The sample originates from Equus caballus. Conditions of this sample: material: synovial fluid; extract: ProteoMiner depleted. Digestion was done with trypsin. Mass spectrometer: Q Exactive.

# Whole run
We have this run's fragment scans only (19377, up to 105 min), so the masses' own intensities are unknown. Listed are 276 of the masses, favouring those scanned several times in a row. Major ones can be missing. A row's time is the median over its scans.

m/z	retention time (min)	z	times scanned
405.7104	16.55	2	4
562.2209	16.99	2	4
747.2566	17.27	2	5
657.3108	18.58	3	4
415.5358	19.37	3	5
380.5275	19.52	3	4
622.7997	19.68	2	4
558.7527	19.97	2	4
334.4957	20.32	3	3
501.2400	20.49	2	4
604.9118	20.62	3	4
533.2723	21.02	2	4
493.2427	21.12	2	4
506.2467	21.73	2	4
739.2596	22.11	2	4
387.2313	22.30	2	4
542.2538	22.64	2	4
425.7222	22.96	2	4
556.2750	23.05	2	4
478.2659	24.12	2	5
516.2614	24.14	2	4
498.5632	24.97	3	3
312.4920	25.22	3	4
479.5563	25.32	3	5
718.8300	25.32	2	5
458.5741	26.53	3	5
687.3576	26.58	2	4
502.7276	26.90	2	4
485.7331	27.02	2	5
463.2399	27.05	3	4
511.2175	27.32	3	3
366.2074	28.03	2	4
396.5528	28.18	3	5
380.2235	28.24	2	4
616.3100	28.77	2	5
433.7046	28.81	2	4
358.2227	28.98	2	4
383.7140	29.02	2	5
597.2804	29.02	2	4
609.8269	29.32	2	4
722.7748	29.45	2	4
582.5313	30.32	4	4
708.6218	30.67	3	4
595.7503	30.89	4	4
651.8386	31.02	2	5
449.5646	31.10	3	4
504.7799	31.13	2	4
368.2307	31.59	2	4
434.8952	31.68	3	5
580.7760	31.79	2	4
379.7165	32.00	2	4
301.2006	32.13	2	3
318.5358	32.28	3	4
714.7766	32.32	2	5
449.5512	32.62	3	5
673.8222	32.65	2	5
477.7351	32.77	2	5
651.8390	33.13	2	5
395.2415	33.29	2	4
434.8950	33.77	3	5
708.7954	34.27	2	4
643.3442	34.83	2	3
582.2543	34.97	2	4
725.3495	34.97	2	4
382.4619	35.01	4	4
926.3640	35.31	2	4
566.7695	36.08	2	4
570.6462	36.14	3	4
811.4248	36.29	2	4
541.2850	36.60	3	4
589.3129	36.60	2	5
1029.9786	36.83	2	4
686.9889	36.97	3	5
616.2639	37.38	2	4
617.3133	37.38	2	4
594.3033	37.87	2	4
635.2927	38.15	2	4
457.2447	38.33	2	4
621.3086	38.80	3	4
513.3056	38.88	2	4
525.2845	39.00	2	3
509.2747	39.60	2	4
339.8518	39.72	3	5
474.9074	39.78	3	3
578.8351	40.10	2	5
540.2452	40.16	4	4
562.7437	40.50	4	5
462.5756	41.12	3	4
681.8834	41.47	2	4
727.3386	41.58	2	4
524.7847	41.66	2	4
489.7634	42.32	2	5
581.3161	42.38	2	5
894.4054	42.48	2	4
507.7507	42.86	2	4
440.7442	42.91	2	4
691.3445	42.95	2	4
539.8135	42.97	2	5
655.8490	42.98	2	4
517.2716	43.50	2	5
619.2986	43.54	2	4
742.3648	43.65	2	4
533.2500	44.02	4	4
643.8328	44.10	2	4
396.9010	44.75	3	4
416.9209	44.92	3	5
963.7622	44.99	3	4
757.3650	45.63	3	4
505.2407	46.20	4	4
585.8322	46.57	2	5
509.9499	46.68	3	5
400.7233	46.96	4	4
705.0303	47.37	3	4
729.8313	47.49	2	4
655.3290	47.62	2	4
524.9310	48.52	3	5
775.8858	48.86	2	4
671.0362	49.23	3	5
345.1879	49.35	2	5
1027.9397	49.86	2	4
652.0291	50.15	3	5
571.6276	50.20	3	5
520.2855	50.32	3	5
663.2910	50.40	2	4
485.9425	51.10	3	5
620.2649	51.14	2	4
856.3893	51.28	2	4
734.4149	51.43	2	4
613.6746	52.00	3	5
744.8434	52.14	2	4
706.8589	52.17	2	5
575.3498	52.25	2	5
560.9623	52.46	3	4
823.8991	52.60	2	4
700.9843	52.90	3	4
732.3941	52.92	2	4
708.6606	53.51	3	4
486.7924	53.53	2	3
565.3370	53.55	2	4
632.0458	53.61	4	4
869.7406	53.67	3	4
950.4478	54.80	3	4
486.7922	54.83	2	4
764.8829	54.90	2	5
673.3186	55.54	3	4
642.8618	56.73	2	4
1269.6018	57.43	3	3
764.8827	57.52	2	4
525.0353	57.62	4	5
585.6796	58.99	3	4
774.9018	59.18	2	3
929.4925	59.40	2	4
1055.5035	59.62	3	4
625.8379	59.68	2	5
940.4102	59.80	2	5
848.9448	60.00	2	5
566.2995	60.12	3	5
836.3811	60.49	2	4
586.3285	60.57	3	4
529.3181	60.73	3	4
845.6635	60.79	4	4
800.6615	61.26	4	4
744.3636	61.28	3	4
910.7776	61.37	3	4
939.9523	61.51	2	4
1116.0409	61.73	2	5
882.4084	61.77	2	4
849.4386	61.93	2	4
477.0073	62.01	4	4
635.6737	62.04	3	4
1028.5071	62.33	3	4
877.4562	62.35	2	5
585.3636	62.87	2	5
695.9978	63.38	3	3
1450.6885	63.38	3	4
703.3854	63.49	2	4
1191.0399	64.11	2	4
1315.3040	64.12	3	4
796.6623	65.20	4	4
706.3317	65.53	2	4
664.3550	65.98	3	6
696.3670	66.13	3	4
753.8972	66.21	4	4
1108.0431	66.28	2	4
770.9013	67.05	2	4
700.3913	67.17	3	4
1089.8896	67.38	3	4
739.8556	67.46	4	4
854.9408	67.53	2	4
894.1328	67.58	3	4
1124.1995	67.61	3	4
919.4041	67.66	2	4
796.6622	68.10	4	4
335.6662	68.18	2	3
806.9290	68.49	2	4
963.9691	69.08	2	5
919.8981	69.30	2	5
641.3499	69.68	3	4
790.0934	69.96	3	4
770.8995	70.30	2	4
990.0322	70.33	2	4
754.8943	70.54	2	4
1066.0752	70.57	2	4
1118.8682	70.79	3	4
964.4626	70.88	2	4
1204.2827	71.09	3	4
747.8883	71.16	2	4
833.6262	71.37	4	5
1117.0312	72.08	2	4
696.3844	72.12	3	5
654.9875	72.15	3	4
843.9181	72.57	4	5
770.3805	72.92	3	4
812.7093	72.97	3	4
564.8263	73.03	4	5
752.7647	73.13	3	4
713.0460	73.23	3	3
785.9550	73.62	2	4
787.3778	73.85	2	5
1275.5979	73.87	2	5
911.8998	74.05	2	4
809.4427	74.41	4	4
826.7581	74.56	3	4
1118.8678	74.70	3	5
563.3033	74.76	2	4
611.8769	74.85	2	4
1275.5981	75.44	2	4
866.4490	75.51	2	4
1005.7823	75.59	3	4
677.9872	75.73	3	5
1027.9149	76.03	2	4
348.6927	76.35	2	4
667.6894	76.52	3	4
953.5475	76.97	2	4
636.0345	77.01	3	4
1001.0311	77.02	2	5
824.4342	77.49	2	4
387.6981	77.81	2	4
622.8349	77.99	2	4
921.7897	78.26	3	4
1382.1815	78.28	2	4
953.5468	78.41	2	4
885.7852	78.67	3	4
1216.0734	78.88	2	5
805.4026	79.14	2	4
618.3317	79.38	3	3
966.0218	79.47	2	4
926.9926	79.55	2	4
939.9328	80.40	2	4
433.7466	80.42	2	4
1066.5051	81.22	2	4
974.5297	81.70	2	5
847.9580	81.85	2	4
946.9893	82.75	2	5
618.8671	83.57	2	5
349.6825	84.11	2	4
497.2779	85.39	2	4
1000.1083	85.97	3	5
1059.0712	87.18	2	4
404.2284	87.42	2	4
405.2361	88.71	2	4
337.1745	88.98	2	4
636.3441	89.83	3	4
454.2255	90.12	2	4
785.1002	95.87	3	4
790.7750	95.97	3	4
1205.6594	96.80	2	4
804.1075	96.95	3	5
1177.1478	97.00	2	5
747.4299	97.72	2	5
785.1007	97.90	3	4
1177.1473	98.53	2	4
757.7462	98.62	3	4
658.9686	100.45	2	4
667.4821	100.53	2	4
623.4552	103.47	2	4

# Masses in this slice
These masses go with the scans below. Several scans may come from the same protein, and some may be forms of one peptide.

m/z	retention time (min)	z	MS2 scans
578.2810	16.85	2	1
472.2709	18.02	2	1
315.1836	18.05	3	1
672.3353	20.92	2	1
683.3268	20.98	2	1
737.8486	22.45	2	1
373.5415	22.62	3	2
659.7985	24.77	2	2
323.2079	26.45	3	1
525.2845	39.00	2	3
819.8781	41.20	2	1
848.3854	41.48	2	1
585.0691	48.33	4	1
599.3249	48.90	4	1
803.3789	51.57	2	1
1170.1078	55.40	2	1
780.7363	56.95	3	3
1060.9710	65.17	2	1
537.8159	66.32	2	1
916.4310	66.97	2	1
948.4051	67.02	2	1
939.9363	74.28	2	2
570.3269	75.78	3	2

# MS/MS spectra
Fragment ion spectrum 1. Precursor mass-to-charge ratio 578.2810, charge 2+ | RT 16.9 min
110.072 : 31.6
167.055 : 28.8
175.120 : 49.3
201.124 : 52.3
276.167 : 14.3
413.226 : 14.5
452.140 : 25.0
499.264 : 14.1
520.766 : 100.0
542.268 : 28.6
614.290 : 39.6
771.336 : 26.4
Fragment matches: y1 (175.120), y2 (276.167), y3 (413.226), y4 (542.268), y6 (771.336), y8++ (520.766), b4 (499.264), b5 (614.290), a2 (201.124), Imm-H (110.072)
Candidate: DLRNDEHTR
Probability: 0.99

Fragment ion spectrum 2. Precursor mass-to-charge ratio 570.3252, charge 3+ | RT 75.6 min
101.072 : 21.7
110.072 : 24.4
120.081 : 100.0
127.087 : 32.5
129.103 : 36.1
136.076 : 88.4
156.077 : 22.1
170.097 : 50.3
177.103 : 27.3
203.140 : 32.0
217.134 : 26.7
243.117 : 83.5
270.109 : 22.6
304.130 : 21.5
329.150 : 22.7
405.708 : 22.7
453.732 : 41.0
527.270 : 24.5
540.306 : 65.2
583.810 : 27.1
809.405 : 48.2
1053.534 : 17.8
Fragment matches: b4 (540.306), b7 (809.405), b8++ (453.732), b9 (1053.534), b9++ (527.270), b10++ (583.810), int. PGD (270.109), Imm-Q (101.072), Imm-H (110.072), Imm-F (120.081)
Candidate: RHFVPGDPFLLQALV
Probability: 0.90

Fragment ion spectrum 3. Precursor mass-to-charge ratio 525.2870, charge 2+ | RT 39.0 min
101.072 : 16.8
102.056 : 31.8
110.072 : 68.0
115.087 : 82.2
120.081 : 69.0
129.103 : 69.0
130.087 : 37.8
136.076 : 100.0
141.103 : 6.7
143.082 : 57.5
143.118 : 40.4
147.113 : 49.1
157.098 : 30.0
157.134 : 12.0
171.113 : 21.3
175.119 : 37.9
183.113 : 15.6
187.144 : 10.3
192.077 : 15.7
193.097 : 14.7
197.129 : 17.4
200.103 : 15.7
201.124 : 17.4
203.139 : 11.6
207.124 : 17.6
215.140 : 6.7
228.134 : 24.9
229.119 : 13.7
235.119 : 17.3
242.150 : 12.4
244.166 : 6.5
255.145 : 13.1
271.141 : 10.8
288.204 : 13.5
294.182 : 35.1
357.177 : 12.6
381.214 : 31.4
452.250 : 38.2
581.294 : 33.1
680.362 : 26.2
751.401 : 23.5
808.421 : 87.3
Fragment matches: y1 (147.113), y2 (294.182), y3 (381.214), y4 (452.250), y5 (581.294), y6 (680.362), y7 (751.401), y8 (808.421), b2 (143.082), b3 (242.150), y1-H2O (129.103), y1-NH3 (130.087), a2 (115.087), int. AV-CO (143.118), int. VG (157.098), int. AV (171.113), int. VE-CO (201.124), int. AVG (228.134), int. VE (229.119), int. GAVE (357.177), Imm-E (102.056), Imm-F (120.081)
Candidate: AAVGAVEASFK
Probability: 0.99

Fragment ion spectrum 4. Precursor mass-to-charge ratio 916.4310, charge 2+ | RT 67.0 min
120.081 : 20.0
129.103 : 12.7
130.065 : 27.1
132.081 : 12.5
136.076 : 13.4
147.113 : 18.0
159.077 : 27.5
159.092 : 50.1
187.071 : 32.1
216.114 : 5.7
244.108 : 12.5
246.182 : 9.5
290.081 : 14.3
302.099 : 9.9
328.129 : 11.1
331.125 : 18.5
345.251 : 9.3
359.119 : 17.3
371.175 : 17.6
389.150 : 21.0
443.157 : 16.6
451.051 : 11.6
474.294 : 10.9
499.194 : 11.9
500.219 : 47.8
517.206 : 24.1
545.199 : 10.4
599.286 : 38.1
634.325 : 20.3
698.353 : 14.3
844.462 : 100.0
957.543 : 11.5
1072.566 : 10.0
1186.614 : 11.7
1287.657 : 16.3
Fragment matches: y1 (147.113), y2 (246.182), y3 (345.251), y4 (474.294), y5 (634.325), y7 (844.462), y8 (957.543), y9 (1072.566), y10 (1186.614), y11 (1287.657), b2 (187.071), b3 (302.099), b4 (359.119), b5 (545.199), y1-H2O (129.103), a2 (159.077), a4 (331.125), a5 (517.206), int. GW-CO (216.114), int. GW (244.108), int. C[+57.0215]E (290.081), int. PLC[+57.0215] (371.175), int. C[+57.0215]EV (389.150), int. PLC[+57.0215]E (500.219), int. PLC[+57.0215]EV (599.286), int. PLC[+57.0215]EVV (698.353), Imm-W (159.092)
Candidate: DADGWTNDIPLC[+57.0215]EVVK
Probability: 0.99

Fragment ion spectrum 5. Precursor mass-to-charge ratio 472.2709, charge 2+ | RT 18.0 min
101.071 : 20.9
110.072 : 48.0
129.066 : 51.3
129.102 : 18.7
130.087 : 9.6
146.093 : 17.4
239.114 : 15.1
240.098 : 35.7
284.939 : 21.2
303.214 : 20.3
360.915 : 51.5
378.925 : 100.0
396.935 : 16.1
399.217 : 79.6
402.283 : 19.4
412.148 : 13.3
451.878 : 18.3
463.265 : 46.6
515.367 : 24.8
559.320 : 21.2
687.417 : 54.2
Fragment matches: y2 (303.214), y3 (402.283), y4 (515.367), y6 (687.417), b7++ (399.217), y1-H2O (129.102), y1-NH3 (130.087), b2-H2O (239.114), b2-NH3 (240.098), b4-NH3 (412.148), a1 (101.071), prec-H2O++ (463.265)
Candidate: QQGDLVRK
Probability: 0.99

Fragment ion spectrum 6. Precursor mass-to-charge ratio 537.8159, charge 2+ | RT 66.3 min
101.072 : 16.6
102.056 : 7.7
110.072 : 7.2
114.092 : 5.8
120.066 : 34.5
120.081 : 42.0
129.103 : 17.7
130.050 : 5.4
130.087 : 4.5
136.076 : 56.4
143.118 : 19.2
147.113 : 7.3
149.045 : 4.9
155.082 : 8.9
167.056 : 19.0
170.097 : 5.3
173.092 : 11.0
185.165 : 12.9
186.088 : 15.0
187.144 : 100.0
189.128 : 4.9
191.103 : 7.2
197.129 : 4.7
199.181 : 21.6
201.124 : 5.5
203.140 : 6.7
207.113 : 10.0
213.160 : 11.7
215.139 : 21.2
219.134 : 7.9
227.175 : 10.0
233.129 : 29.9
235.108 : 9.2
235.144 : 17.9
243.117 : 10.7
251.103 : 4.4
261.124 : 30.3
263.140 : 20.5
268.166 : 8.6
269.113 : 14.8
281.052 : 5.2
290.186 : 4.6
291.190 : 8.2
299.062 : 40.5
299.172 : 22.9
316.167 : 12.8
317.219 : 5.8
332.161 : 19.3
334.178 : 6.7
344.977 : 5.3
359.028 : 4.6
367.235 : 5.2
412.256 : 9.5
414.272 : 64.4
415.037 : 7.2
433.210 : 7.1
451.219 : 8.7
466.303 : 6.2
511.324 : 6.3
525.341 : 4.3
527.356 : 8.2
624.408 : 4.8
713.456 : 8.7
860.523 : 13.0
Fragment matches: y1 (120.066), y2 (191.103), y4 (451.219), b2 (227.175), b4 (412.256), b5 (525.341), b6 (624.408), y1-H2O (102.056), y2-H2O (173.092), y4-H2O (433.210), a2 (199.181), Imm-Q (101.072), Imm-Y (136.076)
Candidate: LLGQLVPYAT
Probability: 0.90

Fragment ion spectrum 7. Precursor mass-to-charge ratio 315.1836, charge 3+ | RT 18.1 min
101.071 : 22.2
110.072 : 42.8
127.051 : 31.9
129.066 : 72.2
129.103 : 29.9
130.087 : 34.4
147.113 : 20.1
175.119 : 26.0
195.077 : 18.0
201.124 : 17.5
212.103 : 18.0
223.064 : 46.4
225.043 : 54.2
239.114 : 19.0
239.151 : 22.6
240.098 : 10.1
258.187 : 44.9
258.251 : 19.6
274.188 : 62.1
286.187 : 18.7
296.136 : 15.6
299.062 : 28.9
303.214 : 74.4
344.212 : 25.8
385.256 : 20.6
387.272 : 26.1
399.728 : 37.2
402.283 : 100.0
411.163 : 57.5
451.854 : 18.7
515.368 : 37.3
Same neutral mass as scan 5, in a different charge state and at about the same time. Shared peaks include that scan's y2, y3 and y4.
Fragment matches: y1 (147.113), y2 (303.214), y3 (402.283), y4 (515.368), y4++ (258.187), y6++ (344.212), y1-H2O (129.103), y1-NH3 (130.087), y2-NH3 (286.187), y3-NH3 (385.256), y7-NH3++ (399.728), b2-H2O (239.114), b2-NH3 (240.098), b3-H2O (296.136), b4-H2O (411.163), a1 (101.071)
Candidate: QQGDLVRK
Probability: 0.99

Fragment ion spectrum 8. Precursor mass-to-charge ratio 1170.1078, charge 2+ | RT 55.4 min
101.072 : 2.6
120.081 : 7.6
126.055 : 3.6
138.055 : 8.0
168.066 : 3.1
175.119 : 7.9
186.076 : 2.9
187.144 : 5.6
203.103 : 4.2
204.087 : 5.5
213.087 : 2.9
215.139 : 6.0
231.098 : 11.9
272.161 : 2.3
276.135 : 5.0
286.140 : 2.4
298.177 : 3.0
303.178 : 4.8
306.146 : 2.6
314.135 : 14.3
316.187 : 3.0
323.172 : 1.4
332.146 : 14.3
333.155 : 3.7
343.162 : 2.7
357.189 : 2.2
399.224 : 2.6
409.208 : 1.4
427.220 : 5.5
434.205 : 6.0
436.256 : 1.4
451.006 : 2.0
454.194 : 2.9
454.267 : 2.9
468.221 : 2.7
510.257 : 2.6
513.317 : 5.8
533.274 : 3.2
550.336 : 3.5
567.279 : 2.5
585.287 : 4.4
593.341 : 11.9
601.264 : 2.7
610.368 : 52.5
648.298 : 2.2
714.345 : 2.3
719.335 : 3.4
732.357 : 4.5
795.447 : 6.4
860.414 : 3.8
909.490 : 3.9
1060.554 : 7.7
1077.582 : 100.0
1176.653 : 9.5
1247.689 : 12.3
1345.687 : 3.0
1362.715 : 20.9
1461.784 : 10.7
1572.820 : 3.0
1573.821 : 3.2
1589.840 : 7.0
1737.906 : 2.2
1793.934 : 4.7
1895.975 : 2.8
Fragment matches: y1 (175.119), y2 (303.178), y4 (513.317), y5 (610.368), y7 (795.447), y8 (909.490), y10 (1077.582), y11 (1176.653), y12 (1247.689), y13 (1362.715), y14 (1461.784), y15 (1589.840), y17 (1793.934), b2 (231.098), b3 (332.146), y5-NH3 (593.341), y10-NH3 (1060.554), y13-NH3 (1345.687), y15-NH3 (1572.820), b2-H2O (213.087), b3-H2O (314.135), b4-H2O (427.220), b6-H2O (585.287), b7-H2O (732.357), b8-H2O (860.414), a2 (203.103), int. TI-CO (187.144), int. TI (215.139), int. ITG (272.161), int. FQ (276.135), int. VDA (286.140), int. TIT-H2O (298.177), int. TGF (306.146), int. TIT (316.187), int. QPP (323.172), int. GFQ (333.155), int. QVD (343.162), int. TGFQ (434.205), int. QPPI (436.256), int. PANGQ (468.221), Imm-Q (101.072), Imm-F (120.081), y15-NH3 iso1 (1573.821)
Candidate: TETITGFQVDAVPANGQPPIQR
Probability: 0.99

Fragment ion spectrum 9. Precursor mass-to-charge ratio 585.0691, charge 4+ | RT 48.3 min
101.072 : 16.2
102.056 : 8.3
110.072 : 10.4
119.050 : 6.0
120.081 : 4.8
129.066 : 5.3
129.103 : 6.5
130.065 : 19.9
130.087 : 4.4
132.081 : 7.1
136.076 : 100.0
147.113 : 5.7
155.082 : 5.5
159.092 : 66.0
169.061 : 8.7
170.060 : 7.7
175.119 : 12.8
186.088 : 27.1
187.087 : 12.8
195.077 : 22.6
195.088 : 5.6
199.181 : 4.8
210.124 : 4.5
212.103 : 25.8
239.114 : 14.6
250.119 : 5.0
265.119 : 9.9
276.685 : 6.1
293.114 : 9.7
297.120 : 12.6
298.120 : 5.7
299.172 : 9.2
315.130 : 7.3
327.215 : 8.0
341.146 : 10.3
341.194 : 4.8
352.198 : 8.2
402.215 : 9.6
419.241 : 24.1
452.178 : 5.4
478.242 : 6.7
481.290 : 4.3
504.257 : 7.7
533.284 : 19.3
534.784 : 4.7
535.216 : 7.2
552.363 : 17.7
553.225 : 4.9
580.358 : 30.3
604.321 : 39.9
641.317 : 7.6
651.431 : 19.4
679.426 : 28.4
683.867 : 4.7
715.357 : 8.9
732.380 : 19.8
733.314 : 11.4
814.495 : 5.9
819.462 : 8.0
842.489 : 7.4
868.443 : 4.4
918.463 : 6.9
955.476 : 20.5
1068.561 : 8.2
Fragment matches: y1 (147.113), y3 (341.194), y4 (504.257), y5 (641.317), y7 (868.443), y8 (955.476), y8++ (478.242), y9 (1068.561), y9++ (534.784), y12++ (683.867), b3 (327.215), b5 (481.290), b6 (580.358), b7 (679.426), b8 (842.489), y1-H2O (129.103), y1-NH3 (130.087), a6 (552.363), a7 (651.431), a8 (814.495), int. EGQ-H2O (297.120), int. GQL (299.172), int. EGQ (315.130), Imm-Q (101.072), Imm-E (102.056), Imm-H (110.072), Imm-Y (136.076)
Candidate: GLRPGVVYEGQLISVQHYGHK
Probability: 0.99

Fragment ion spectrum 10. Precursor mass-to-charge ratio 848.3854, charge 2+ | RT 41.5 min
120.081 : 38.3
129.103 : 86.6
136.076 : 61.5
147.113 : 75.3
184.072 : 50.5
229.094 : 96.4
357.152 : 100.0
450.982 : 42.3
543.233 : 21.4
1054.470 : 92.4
Fragment matches: y1 (147.113), y9 (1054.470), b2 (229.094), b3 (357.152), b4 (543.233), y1-H2O (129.103), Imm-Y (136.076)
Candidate: [+57.0215]-GNQWVGYEDQESVK
Probability: 0.40
Next best: another sequence or form (prob. 0.60)

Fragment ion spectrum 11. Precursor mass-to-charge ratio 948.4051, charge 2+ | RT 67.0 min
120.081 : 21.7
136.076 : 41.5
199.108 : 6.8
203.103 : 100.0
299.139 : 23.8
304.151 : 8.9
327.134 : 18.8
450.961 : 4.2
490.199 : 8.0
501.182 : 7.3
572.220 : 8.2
Fragment matches: y2 (203.103), y3 (304.151), b2 (327.134), b3 (490.199), a2 (299.139), int. TP (199.108), Imm-F (120.081), Imm-Y (136.076)
Candidate: YYYYYC[+57.0215]NQNFLTPS
Probability: 0.85
Next best: another sequence or form (prob. 0.15)

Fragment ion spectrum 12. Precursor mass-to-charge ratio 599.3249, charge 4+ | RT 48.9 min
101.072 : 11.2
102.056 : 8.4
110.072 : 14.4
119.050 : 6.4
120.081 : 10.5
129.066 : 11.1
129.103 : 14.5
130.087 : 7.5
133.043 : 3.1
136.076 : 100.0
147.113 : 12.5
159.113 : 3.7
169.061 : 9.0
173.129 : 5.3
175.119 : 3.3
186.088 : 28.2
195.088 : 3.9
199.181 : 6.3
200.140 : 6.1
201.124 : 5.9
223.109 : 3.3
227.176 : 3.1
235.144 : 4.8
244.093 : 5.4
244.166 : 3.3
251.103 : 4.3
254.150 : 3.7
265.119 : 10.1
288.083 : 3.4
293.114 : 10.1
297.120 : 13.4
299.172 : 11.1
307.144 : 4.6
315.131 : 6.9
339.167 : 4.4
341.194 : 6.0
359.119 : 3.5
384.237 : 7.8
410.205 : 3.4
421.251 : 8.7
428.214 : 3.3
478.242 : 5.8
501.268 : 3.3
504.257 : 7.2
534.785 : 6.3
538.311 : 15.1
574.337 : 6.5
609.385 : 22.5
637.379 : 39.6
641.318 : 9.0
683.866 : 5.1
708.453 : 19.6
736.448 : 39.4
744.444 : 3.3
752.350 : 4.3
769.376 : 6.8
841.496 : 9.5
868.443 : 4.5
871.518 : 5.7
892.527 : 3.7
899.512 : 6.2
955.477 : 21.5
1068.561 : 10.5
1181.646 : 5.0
Compared with scan 9, the neutral mass is about 57.02 Da heavier. Recurring here: that scan's y4, y5, y7, y8, y8++, y9, y9++ and y12++. Shifted by that mass: scan 9's b3 to 384.237, b5 to 538.311, b6 to 637.379, b7 to 736.448, b8 to 899.512.
Fragment matches: y1 (147.113), y3 (341.194), y4 (504.257), y5 (641.318), y6 (769.376), y7 (868.443), y8 (955.477), y8++ (478.242), y9 (1068.561), y9++ (534.785), y10 (1181.646), y12++ (683.866), b3 (384.237), b5 (538.311), b6 (637.379), b7 (736.448), b8 (899.512), y1-H2O (129.103), y1-NH3 (130.087), y6-NH3 (752.350), a2 (200.140), a6 (609.385), a7 (708.453), a8 (871.518), int. IS-CO (173.129), int. GQ (186.088), int. GH (195.088), int. LI-CO (199.181), int. IS (201.124), int. LI (227.176), int. PGV (254.150), int. YE-CO (265.119), int. YE (293.114), int. EGQ-H2O (297.120), int. GQL (299.172), int. EGQ (315.131), int. EGQL (428.214), Imm-Q (101.072), Imm-E (102.056), Imm-H (110.072), Imm-Y (136.076)
Candidate: [+57.0215]-GLRPGVVYEGQLISVQHYGHK
Probability: 0.70
Next best: another sequence or form (prob. 0.30)

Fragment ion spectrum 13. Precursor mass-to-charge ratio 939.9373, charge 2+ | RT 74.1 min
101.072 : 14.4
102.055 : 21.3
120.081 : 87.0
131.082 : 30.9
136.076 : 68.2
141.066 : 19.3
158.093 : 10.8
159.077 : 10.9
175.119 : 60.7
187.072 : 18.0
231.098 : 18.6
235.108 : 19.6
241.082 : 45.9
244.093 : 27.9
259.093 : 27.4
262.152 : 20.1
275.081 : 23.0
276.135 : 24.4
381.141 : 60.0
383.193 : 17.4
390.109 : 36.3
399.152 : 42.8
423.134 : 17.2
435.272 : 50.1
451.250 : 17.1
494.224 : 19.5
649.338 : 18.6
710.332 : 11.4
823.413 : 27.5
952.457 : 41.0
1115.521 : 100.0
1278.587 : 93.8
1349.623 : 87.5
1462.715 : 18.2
Fragment matches: y1 (175.119), y3 (435.272), y5 (710.332), y6 (823.413), y7 (952.457), y8 (1115.521), y9 (1278.587), y10 (1349.623), y11 (1462.715), b2 (259.093), y1-NH3 (158.093), b2-H2O (241.082), b4-H2O (399.152), a1 (102.055), a2 (231.098), int. GT-CO (131.082), int. GT-H2O (141.066), int. GT (159.077), int. EG (187.072), int. AY (235.108), int. C[+57.0215]DF (423.134), Imm-F (120.081), Imm-Y (136.076)
Candidate: EEGTLAYYEIC[+57.0215]DFLR
Probability: 0.99

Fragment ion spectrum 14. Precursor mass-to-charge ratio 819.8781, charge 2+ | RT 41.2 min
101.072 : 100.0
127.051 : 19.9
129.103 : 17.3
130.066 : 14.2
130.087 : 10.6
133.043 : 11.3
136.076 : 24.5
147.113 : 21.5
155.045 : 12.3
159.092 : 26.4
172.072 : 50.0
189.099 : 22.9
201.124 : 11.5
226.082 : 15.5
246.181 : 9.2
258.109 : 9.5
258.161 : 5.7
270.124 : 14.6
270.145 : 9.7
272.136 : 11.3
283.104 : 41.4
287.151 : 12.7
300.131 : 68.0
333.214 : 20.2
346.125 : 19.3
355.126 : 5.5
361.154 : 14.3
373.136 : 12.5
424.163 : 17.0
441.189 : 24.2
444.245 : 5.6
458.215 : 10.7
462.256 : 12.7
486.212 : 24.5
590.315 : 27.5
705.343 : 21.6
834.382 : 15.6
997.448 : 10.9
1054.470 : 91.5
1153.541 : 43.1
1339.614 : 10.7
Fragment matches: y1 (147.113), y2 (246.181), y3 (333.214), y4 (462.256), y5 (590.315), y6 (705.343), y7 (834.382), y8 (997.448), y9 (1054.470), y10 (1153.541), y11 (1339.614), b2 (172.072), b3 (300.131), b4 (486.212), y1-H2O (129.103), y1-NH3 (130.087), y4-H2O (444.245), b2-NH3 (155.045), b3-NH3 (283.104), a3 (272.136), a4 (458.215), int. QE (258.109), int. EDQ-H2O (355.126), int. EDQ (373.136), Imm-Q (101.072), Imm-Y (136.076), Imm-W (159.092)
Candidate: GNQWVGYEDQESVK
Probability: 0.99

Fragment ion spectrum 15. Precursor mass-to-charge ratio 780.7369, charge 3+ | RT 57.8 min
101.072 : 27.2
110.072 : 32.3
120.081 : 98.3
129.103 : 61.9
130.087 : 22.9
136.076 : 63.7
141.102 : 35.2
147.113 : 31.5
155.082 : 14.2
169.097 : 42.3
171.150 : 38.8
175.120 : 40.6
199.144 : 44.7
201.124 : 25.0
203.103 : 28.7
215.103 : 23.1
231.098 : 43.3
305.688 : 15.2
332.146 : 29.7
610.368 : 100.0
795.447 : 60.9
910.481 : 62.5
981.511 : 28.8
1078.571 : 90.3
Against scan 8, the neutral mass is about 0.99 Da heavier. Shared peaks include scan 8's b2, b3, y1, y5 and y7. Moved by the same mass: that scan's y8 to 910.481, y10 to 1078.571.
Fragment matches: y1 (175.120), y5 (610.368), y5++ (305.688), y7 (795.447), y8 (910.481), y9 (981.511), y10 (1078.571), b2 (231.098), b3 (332.146), a2 (203.103), int. PA-CO (141.102), int. PA (169.097), int. VD (215.103), Imm-Q (101.072), Imm-F (120.081)
Candidate: TETITGFQVDAVPAN[+0.9840]GQPPIQR
Probability: 0.90

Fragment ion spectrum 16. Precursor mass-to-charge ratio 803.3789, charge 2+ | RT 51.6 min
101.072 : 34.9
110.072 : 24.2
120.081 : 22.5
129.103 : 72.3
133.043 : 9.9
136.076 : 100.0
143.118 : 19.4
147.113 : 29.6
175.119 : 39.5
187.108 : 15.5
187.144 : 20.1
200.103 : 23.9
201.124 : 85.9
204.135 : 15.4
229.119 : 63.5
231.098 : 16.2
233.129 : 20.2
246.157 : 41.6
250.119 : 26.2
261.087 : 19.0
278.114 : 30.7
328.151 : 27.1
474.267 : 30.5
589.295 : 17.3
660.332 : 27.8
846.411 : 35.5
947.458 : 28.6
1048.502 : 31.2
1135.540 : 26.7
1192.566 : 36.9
Fragment matches: y1 (175.119), y2 (246.157), y4 (474.267), y5 (589.295), y6 (660.332), y7 (846.411), y8 (947.458), y9 (1048.502), y10 (1135.540), y11 (1192.566), b2 (229.119), a2 (201.124)
Candidate: DLANGSTTWADVEAR
Probability: 0.99

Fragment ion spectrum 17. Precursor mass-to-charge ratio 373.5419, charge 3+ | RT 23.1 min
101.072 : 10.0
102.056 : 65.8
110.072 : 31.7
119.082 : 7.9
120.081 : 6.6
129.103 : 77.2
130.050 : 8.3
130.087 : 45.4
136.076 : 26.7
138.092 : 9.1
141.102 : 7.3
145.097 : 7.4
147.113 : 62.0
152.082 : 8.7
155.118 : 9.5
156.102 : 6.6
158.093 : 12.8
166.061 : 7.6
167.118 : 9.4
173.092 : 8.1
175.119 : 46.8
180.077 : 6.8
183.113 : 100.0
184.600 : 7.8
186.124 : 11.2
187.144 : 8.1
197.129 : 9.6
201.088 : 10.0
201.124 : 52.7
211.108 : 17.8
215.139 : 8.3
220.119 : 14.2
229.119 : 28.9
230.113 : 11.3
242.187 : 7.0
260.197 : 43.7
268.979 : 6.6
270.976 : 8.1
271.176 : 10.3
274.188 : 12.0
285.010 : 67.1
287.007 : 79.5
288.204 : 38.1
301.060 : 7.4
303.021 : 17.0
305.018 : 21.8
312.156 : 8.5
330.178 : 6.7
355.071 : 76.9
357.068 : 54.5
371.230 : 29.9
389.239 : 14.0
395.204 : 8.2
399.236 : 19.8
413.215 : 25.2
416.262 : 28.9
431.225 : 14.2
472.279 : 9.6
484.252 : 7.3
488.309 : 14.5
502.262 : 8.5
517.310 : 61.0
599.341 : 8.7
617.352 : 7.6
Fragment matches: y1 (147.113), y2 (260.197), y3 (389.239), y4 (488.309), y5 (617.352), b2 (186.124), b4 (330.178), b5 (431.225), b6 (502.262), y1-H2O (129.103), y1-NH3 (130.087), y2-H2O (242.187), y3-H2O (371.230), y5-H2O (599.341), b5-H2O (413.215), b6-H2O (484.252), int. GTA (230.113), Imm-E (102.056)
Candidate: KGSGTAEVELK
Probability: 0.99

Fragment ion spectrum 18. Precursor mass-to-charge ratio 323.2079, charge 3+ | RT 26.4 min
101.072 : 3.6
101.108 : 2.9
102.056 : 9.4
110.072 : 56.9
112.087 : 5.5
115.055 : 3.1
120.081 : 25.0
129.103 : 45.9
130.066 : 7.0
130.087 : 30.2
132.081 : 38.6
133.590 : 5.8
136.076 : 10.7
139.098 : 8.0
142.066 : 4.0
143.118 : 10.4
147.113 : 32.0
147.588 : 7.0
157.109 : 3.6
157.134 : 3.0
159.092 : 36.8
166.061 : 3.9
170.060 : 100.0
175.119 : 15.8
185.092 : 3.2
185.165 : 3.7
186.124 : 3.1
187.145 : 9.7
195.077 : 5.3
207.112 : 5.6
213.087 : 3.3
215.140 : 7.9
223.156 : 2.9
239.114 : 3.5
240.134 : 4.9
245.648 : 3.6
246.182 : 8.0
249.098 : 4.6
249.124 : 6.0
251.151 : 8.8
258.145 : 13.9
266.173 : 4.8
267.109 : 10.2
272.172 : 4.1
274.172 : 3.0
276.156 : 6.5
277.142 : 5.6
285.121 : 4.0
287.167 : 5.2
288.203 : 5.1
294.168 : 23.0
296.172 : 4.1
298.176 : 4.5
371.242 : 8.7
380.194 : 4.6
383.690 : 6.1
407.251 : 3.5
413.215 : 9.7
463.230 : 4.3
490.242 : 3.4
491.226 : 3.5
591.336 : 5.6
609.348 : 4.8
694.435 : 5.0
Fragment matches: y1 (147.113), y2 (246.182), b2 (294.168), b2++ (147.588), b3 (407.251), b5 (609.348), y1-H2O (129.103), y1-NH3 (130.087), b2-H2O (276.156), b2-NH3 (277.142), b4-H2O++ (245.648), b5-H2O (591.336), b5-H2O++ (296.172), a2 (266.173), Imm-K (101.108), Imm-H (110.072), Imm-R-NH3 (112.087)
Candidate: RHLTTLVK
Probability: 0.98

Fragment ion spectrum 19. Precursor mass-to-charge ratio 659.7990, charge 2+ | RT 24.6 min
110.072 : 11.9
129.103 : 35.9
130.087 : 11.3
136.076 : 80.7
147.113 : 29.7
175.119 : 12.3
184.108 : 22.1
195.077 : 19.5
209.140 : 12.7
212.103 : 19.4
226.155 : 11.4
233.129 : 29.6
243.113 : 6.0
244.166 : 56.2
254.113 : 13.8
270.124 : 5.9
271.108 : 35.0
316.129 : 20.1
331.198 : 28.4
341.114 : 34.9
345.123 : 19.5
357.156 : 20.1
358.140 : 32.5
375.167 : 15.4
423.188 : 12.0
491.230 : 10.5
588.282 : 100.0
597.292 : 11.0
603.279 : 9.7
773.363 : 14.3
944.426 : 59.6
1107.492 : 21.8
Fragment matches: y1 (147.113), y2 (244.166), y3 (331.198), y4 (491.230), y5 (588.282), y7 (773.363), y9 (944.426), y10 (1107.492), b2 (212.103), b3 (375.167), y1-H2O (129.103), y1-NH3 (130.087), y2-H2O (226.155), b2-NH3 (195.077), b3-H2O (357.156), b3-NH3 (358.140), a2 (184.108), int. PC[+57.0215]S (345.123), Imm-Y (136.076)
Candidate: NPYGNNAPC[+57.0215]SPK
Probability: 0.99

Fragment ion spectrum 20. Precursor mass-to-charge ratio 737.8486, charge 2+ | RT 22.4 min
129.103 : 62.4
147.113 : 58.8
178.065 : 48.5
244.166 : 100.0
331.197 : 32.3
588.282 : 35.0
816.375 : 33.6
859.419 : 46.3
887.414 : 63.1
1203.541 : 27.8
Relative to scan 19, the neutral mass is about 156.10 Da heavier. The peaks in common include scan 19's y1, y2 and y3.
Fragment matches: y1 (147.113), y2 (244.166), y3 (331.197), b7 (816.375), b8 (887.414), y1-H2O (129.103), a8 (859.419)
Candidate: RNPYGNNAPC[+57.0215]SPK
Probability: 0.95

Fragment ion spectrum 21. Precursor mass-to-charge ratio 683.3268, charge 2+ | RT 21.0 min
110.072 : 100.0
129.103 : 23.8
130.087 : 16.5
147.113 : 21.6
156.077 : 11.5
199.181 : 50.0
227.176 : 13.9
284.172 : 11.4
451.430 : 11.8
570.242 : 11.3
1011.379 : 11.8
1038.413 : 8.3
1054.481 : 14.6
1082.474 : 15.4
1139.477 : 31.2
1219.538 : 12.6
Fragment matches: y1 (147.113), y2 (284.172), y9 (1139.477), y9++ (570.242), b2 (227.176), b9 (1082.474), b10 (1219.538), y1-H2O (129.103), y1-NH3 (130.087), a2 (199.181), a9 (1054.481), Imm-H (110.072)
Candidate: LITHEESYSHK with a sodium ion in place of a proton (+21.982 Da); the site is not settled
Probability: 0.40
Next best: another sequence or form (prob. 0.60)

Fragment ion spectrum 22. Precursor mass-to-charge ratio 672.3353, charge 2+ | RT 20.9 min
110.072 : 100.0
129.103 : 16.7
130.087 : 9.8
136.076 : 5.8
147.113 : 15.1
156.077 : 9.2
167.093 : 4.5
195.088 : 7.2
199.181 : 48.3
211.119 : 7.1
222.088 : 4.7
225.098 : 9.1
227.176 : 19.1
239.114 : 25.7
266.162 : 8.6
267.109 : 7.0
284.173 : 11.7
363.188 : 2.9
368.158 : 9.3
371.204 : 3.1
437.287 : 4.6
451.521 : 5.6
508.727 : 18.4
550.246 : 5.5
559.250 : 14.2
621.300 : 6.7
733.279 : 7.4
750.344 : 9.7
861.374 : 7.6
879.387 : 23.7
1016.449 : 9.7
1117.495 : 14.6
Fragment matches: y1 (147.113), y2 (284.173), y3 (371.204), y5 (621.300), y6 (750.344), y7 (879.387), y8 (1016.449), y8++ (508.727), y9 (1117.495), y9++ (559.250), b2 (227.176), y1-H2O (129.103), y1-NH3 (130.087), y2-H2O (266.162), y7-H2O (861.374), y9-H2O++ (550.246), a2 (199.181), int. TH-CO (211.119), int. SH (225.098), int. TH (239.114), int. HE (267.109), int. THE (368.158), Imm-H (110.072), Imm-Y (136.076)
Candidate: LITHEESYSHK
Probability: 0.99

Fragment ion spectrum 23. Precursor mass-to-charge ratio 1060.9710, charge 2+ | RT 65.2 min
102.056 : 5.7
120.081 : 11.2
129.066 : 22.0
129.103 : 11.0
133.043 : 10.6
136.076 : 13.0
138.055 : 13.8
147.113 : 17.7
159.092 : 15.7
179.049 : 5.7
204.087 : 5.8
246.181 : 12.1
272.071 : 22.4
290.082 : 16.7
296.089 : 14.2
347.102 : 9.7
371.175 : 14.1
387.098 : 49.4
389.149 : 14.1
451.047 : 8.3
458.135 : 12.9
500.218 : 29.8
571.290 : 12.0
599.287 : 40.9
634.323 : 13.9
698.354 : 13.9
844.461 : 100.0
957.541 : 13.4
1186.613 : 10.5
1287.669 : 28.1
Relative to scan 4, the neutral mass is about 289.08 Da heavier. Recurring here: scan 4's y1, y2, y5, y7, y8, y10 and y11.
Fragment matches: y1 (147.113), y2 (246.181), y5 (634.323), y7 (844.461), y8 (957.541), y10 (1186.613), y11 (1287.669), b2 (290.082), y1-H2O (129.103), b2-H2O (272.071), b3-H2O (387.098), b4-H2O (458.135), a1 (102.056), int. C[+57.0215]DA (347.102), int. PLC[+57.0215] (371.175), int. C[+57.0215]EV (389.149), int. PLC[+57.0215]E (500.218), int. PLC[+57.0215]EV (599.287), int. PLC[+57.0215]EVV (698.354), Imm-C(cam) (133.043), Imm-W (159.092)
Candidate: EC[+57.0215]DADGWTNDIPLC[+57.0215]EVVK
Probability: 0.90

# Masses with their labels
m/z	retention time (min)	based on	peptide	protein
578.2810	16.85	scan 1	DLRNDEHTR	RHOA
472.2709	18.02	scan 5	QQGDLVRK	GARS1
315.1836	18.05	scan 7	QQGDLVRK	GARS1
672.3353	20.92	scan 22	LITHEESYSHK	CFH
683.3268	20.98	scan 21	LITHEESYSHK, carrying a sodium ion in place of a proton (+21.982 Da) at an undetermined site (only a guess)	CFH, if the peptide is right
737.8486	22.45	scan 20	RNPYGNNAPC[+57.0215]SPK	C4a anaphylatoxin (A0A9L0R7H5)
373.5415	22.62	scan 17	KGSGTAEVELK	PKM
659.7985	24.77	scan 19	NPYGNNAPC[+57.0215]SPK	C4a anaphylatoxin (A0A9L0R7H5)
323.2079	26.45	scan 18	RHLTTLVK	CHI3L1
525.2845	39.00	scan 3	AAVGAVEASFK	PKM
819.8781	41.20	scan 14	GNQWVGYEDQESVK	CHI3L1
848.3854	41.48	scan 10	[+57.0215]-GNQWVGYEDQESVK (only a guess)	CHI3L1, if the peptide is right
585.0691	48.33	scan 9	GLRPGVVYEGQLISVQHYGHK	FN1
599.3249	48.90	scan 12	[+57.0215]-GLRPGVVYEGQLISVQHYGHK (uncertain)	FN1, if the peptide is right
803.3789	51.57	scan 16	DLANGSTTWADVEAR	GARS1
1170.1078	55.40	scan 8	TETITGFQVDAVPANGQPPIQR	FN1
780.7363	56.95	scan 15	TETITGFQVDAVPAN[+0.9840]GQPPIQR	FN1
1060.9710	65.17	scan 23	EC[+57.0215]DADGWTNDIPLC[+57.0215]EVVK	CFH
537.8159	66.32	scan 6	LLGQLVPYAT	CHI3L1
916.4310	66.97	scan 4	DADGWTNDIPLC[+57.0215]EVVK	CFH
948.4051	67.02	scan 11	YYYYYC[+57.0215]NQNFLTPS	CFH
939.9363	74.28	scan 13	EEGTLAYYEIC[+57.0215]DFLR	CHI3L1
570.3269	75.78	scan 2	RHFVPGDPFLLQALV	C4a anaphylatoxin (A0A9L0R7H5)

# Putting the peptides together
- Scans 2, 19 and 20: 3 peptides of C4a anaphylatoxin (LOC100059239, A0A9L0R7H5). These scans cover residues 59-71 and 376-390 of its 1744 residues.
- Scans 3 and 17: 2 peptides of Pyruvate kinase (PKM, A0A3Q2I196). These scans cover residues 191-201 and 478-488 of its 597 residues.
- Scans 4, 11, 22 and 23: 4 peptides of Complement factor H (CFH, F7E3H8). These scans cover residues 136-153, 360-373 and 766-776 of its 1192 residues. Scan 21 may belong here too.
- Scans 5, 7 and 16: 2 peptides of Glycine--tRNA ligase (GARS1, F7CMB4). These scans cover residues 73-80 and 708-722 of its 739 residues.
- Scans 6, 13, 14 and 18: 4 peptides of Chitinase-3-like protein 1 (CHI3L1, A0A3Q2LG11). These scans cover residues 152-159, 294-308, 315-324 and 326-339 of its 387 residues. Scan 10 may belong here too.
- Scans 8, 9 and 15: 2 peptides of Fibronectin (FN1, Q28377). These scans cover residues 670-690 and 1929-1950 of its 2477 residues. Scan 12 may belong here too.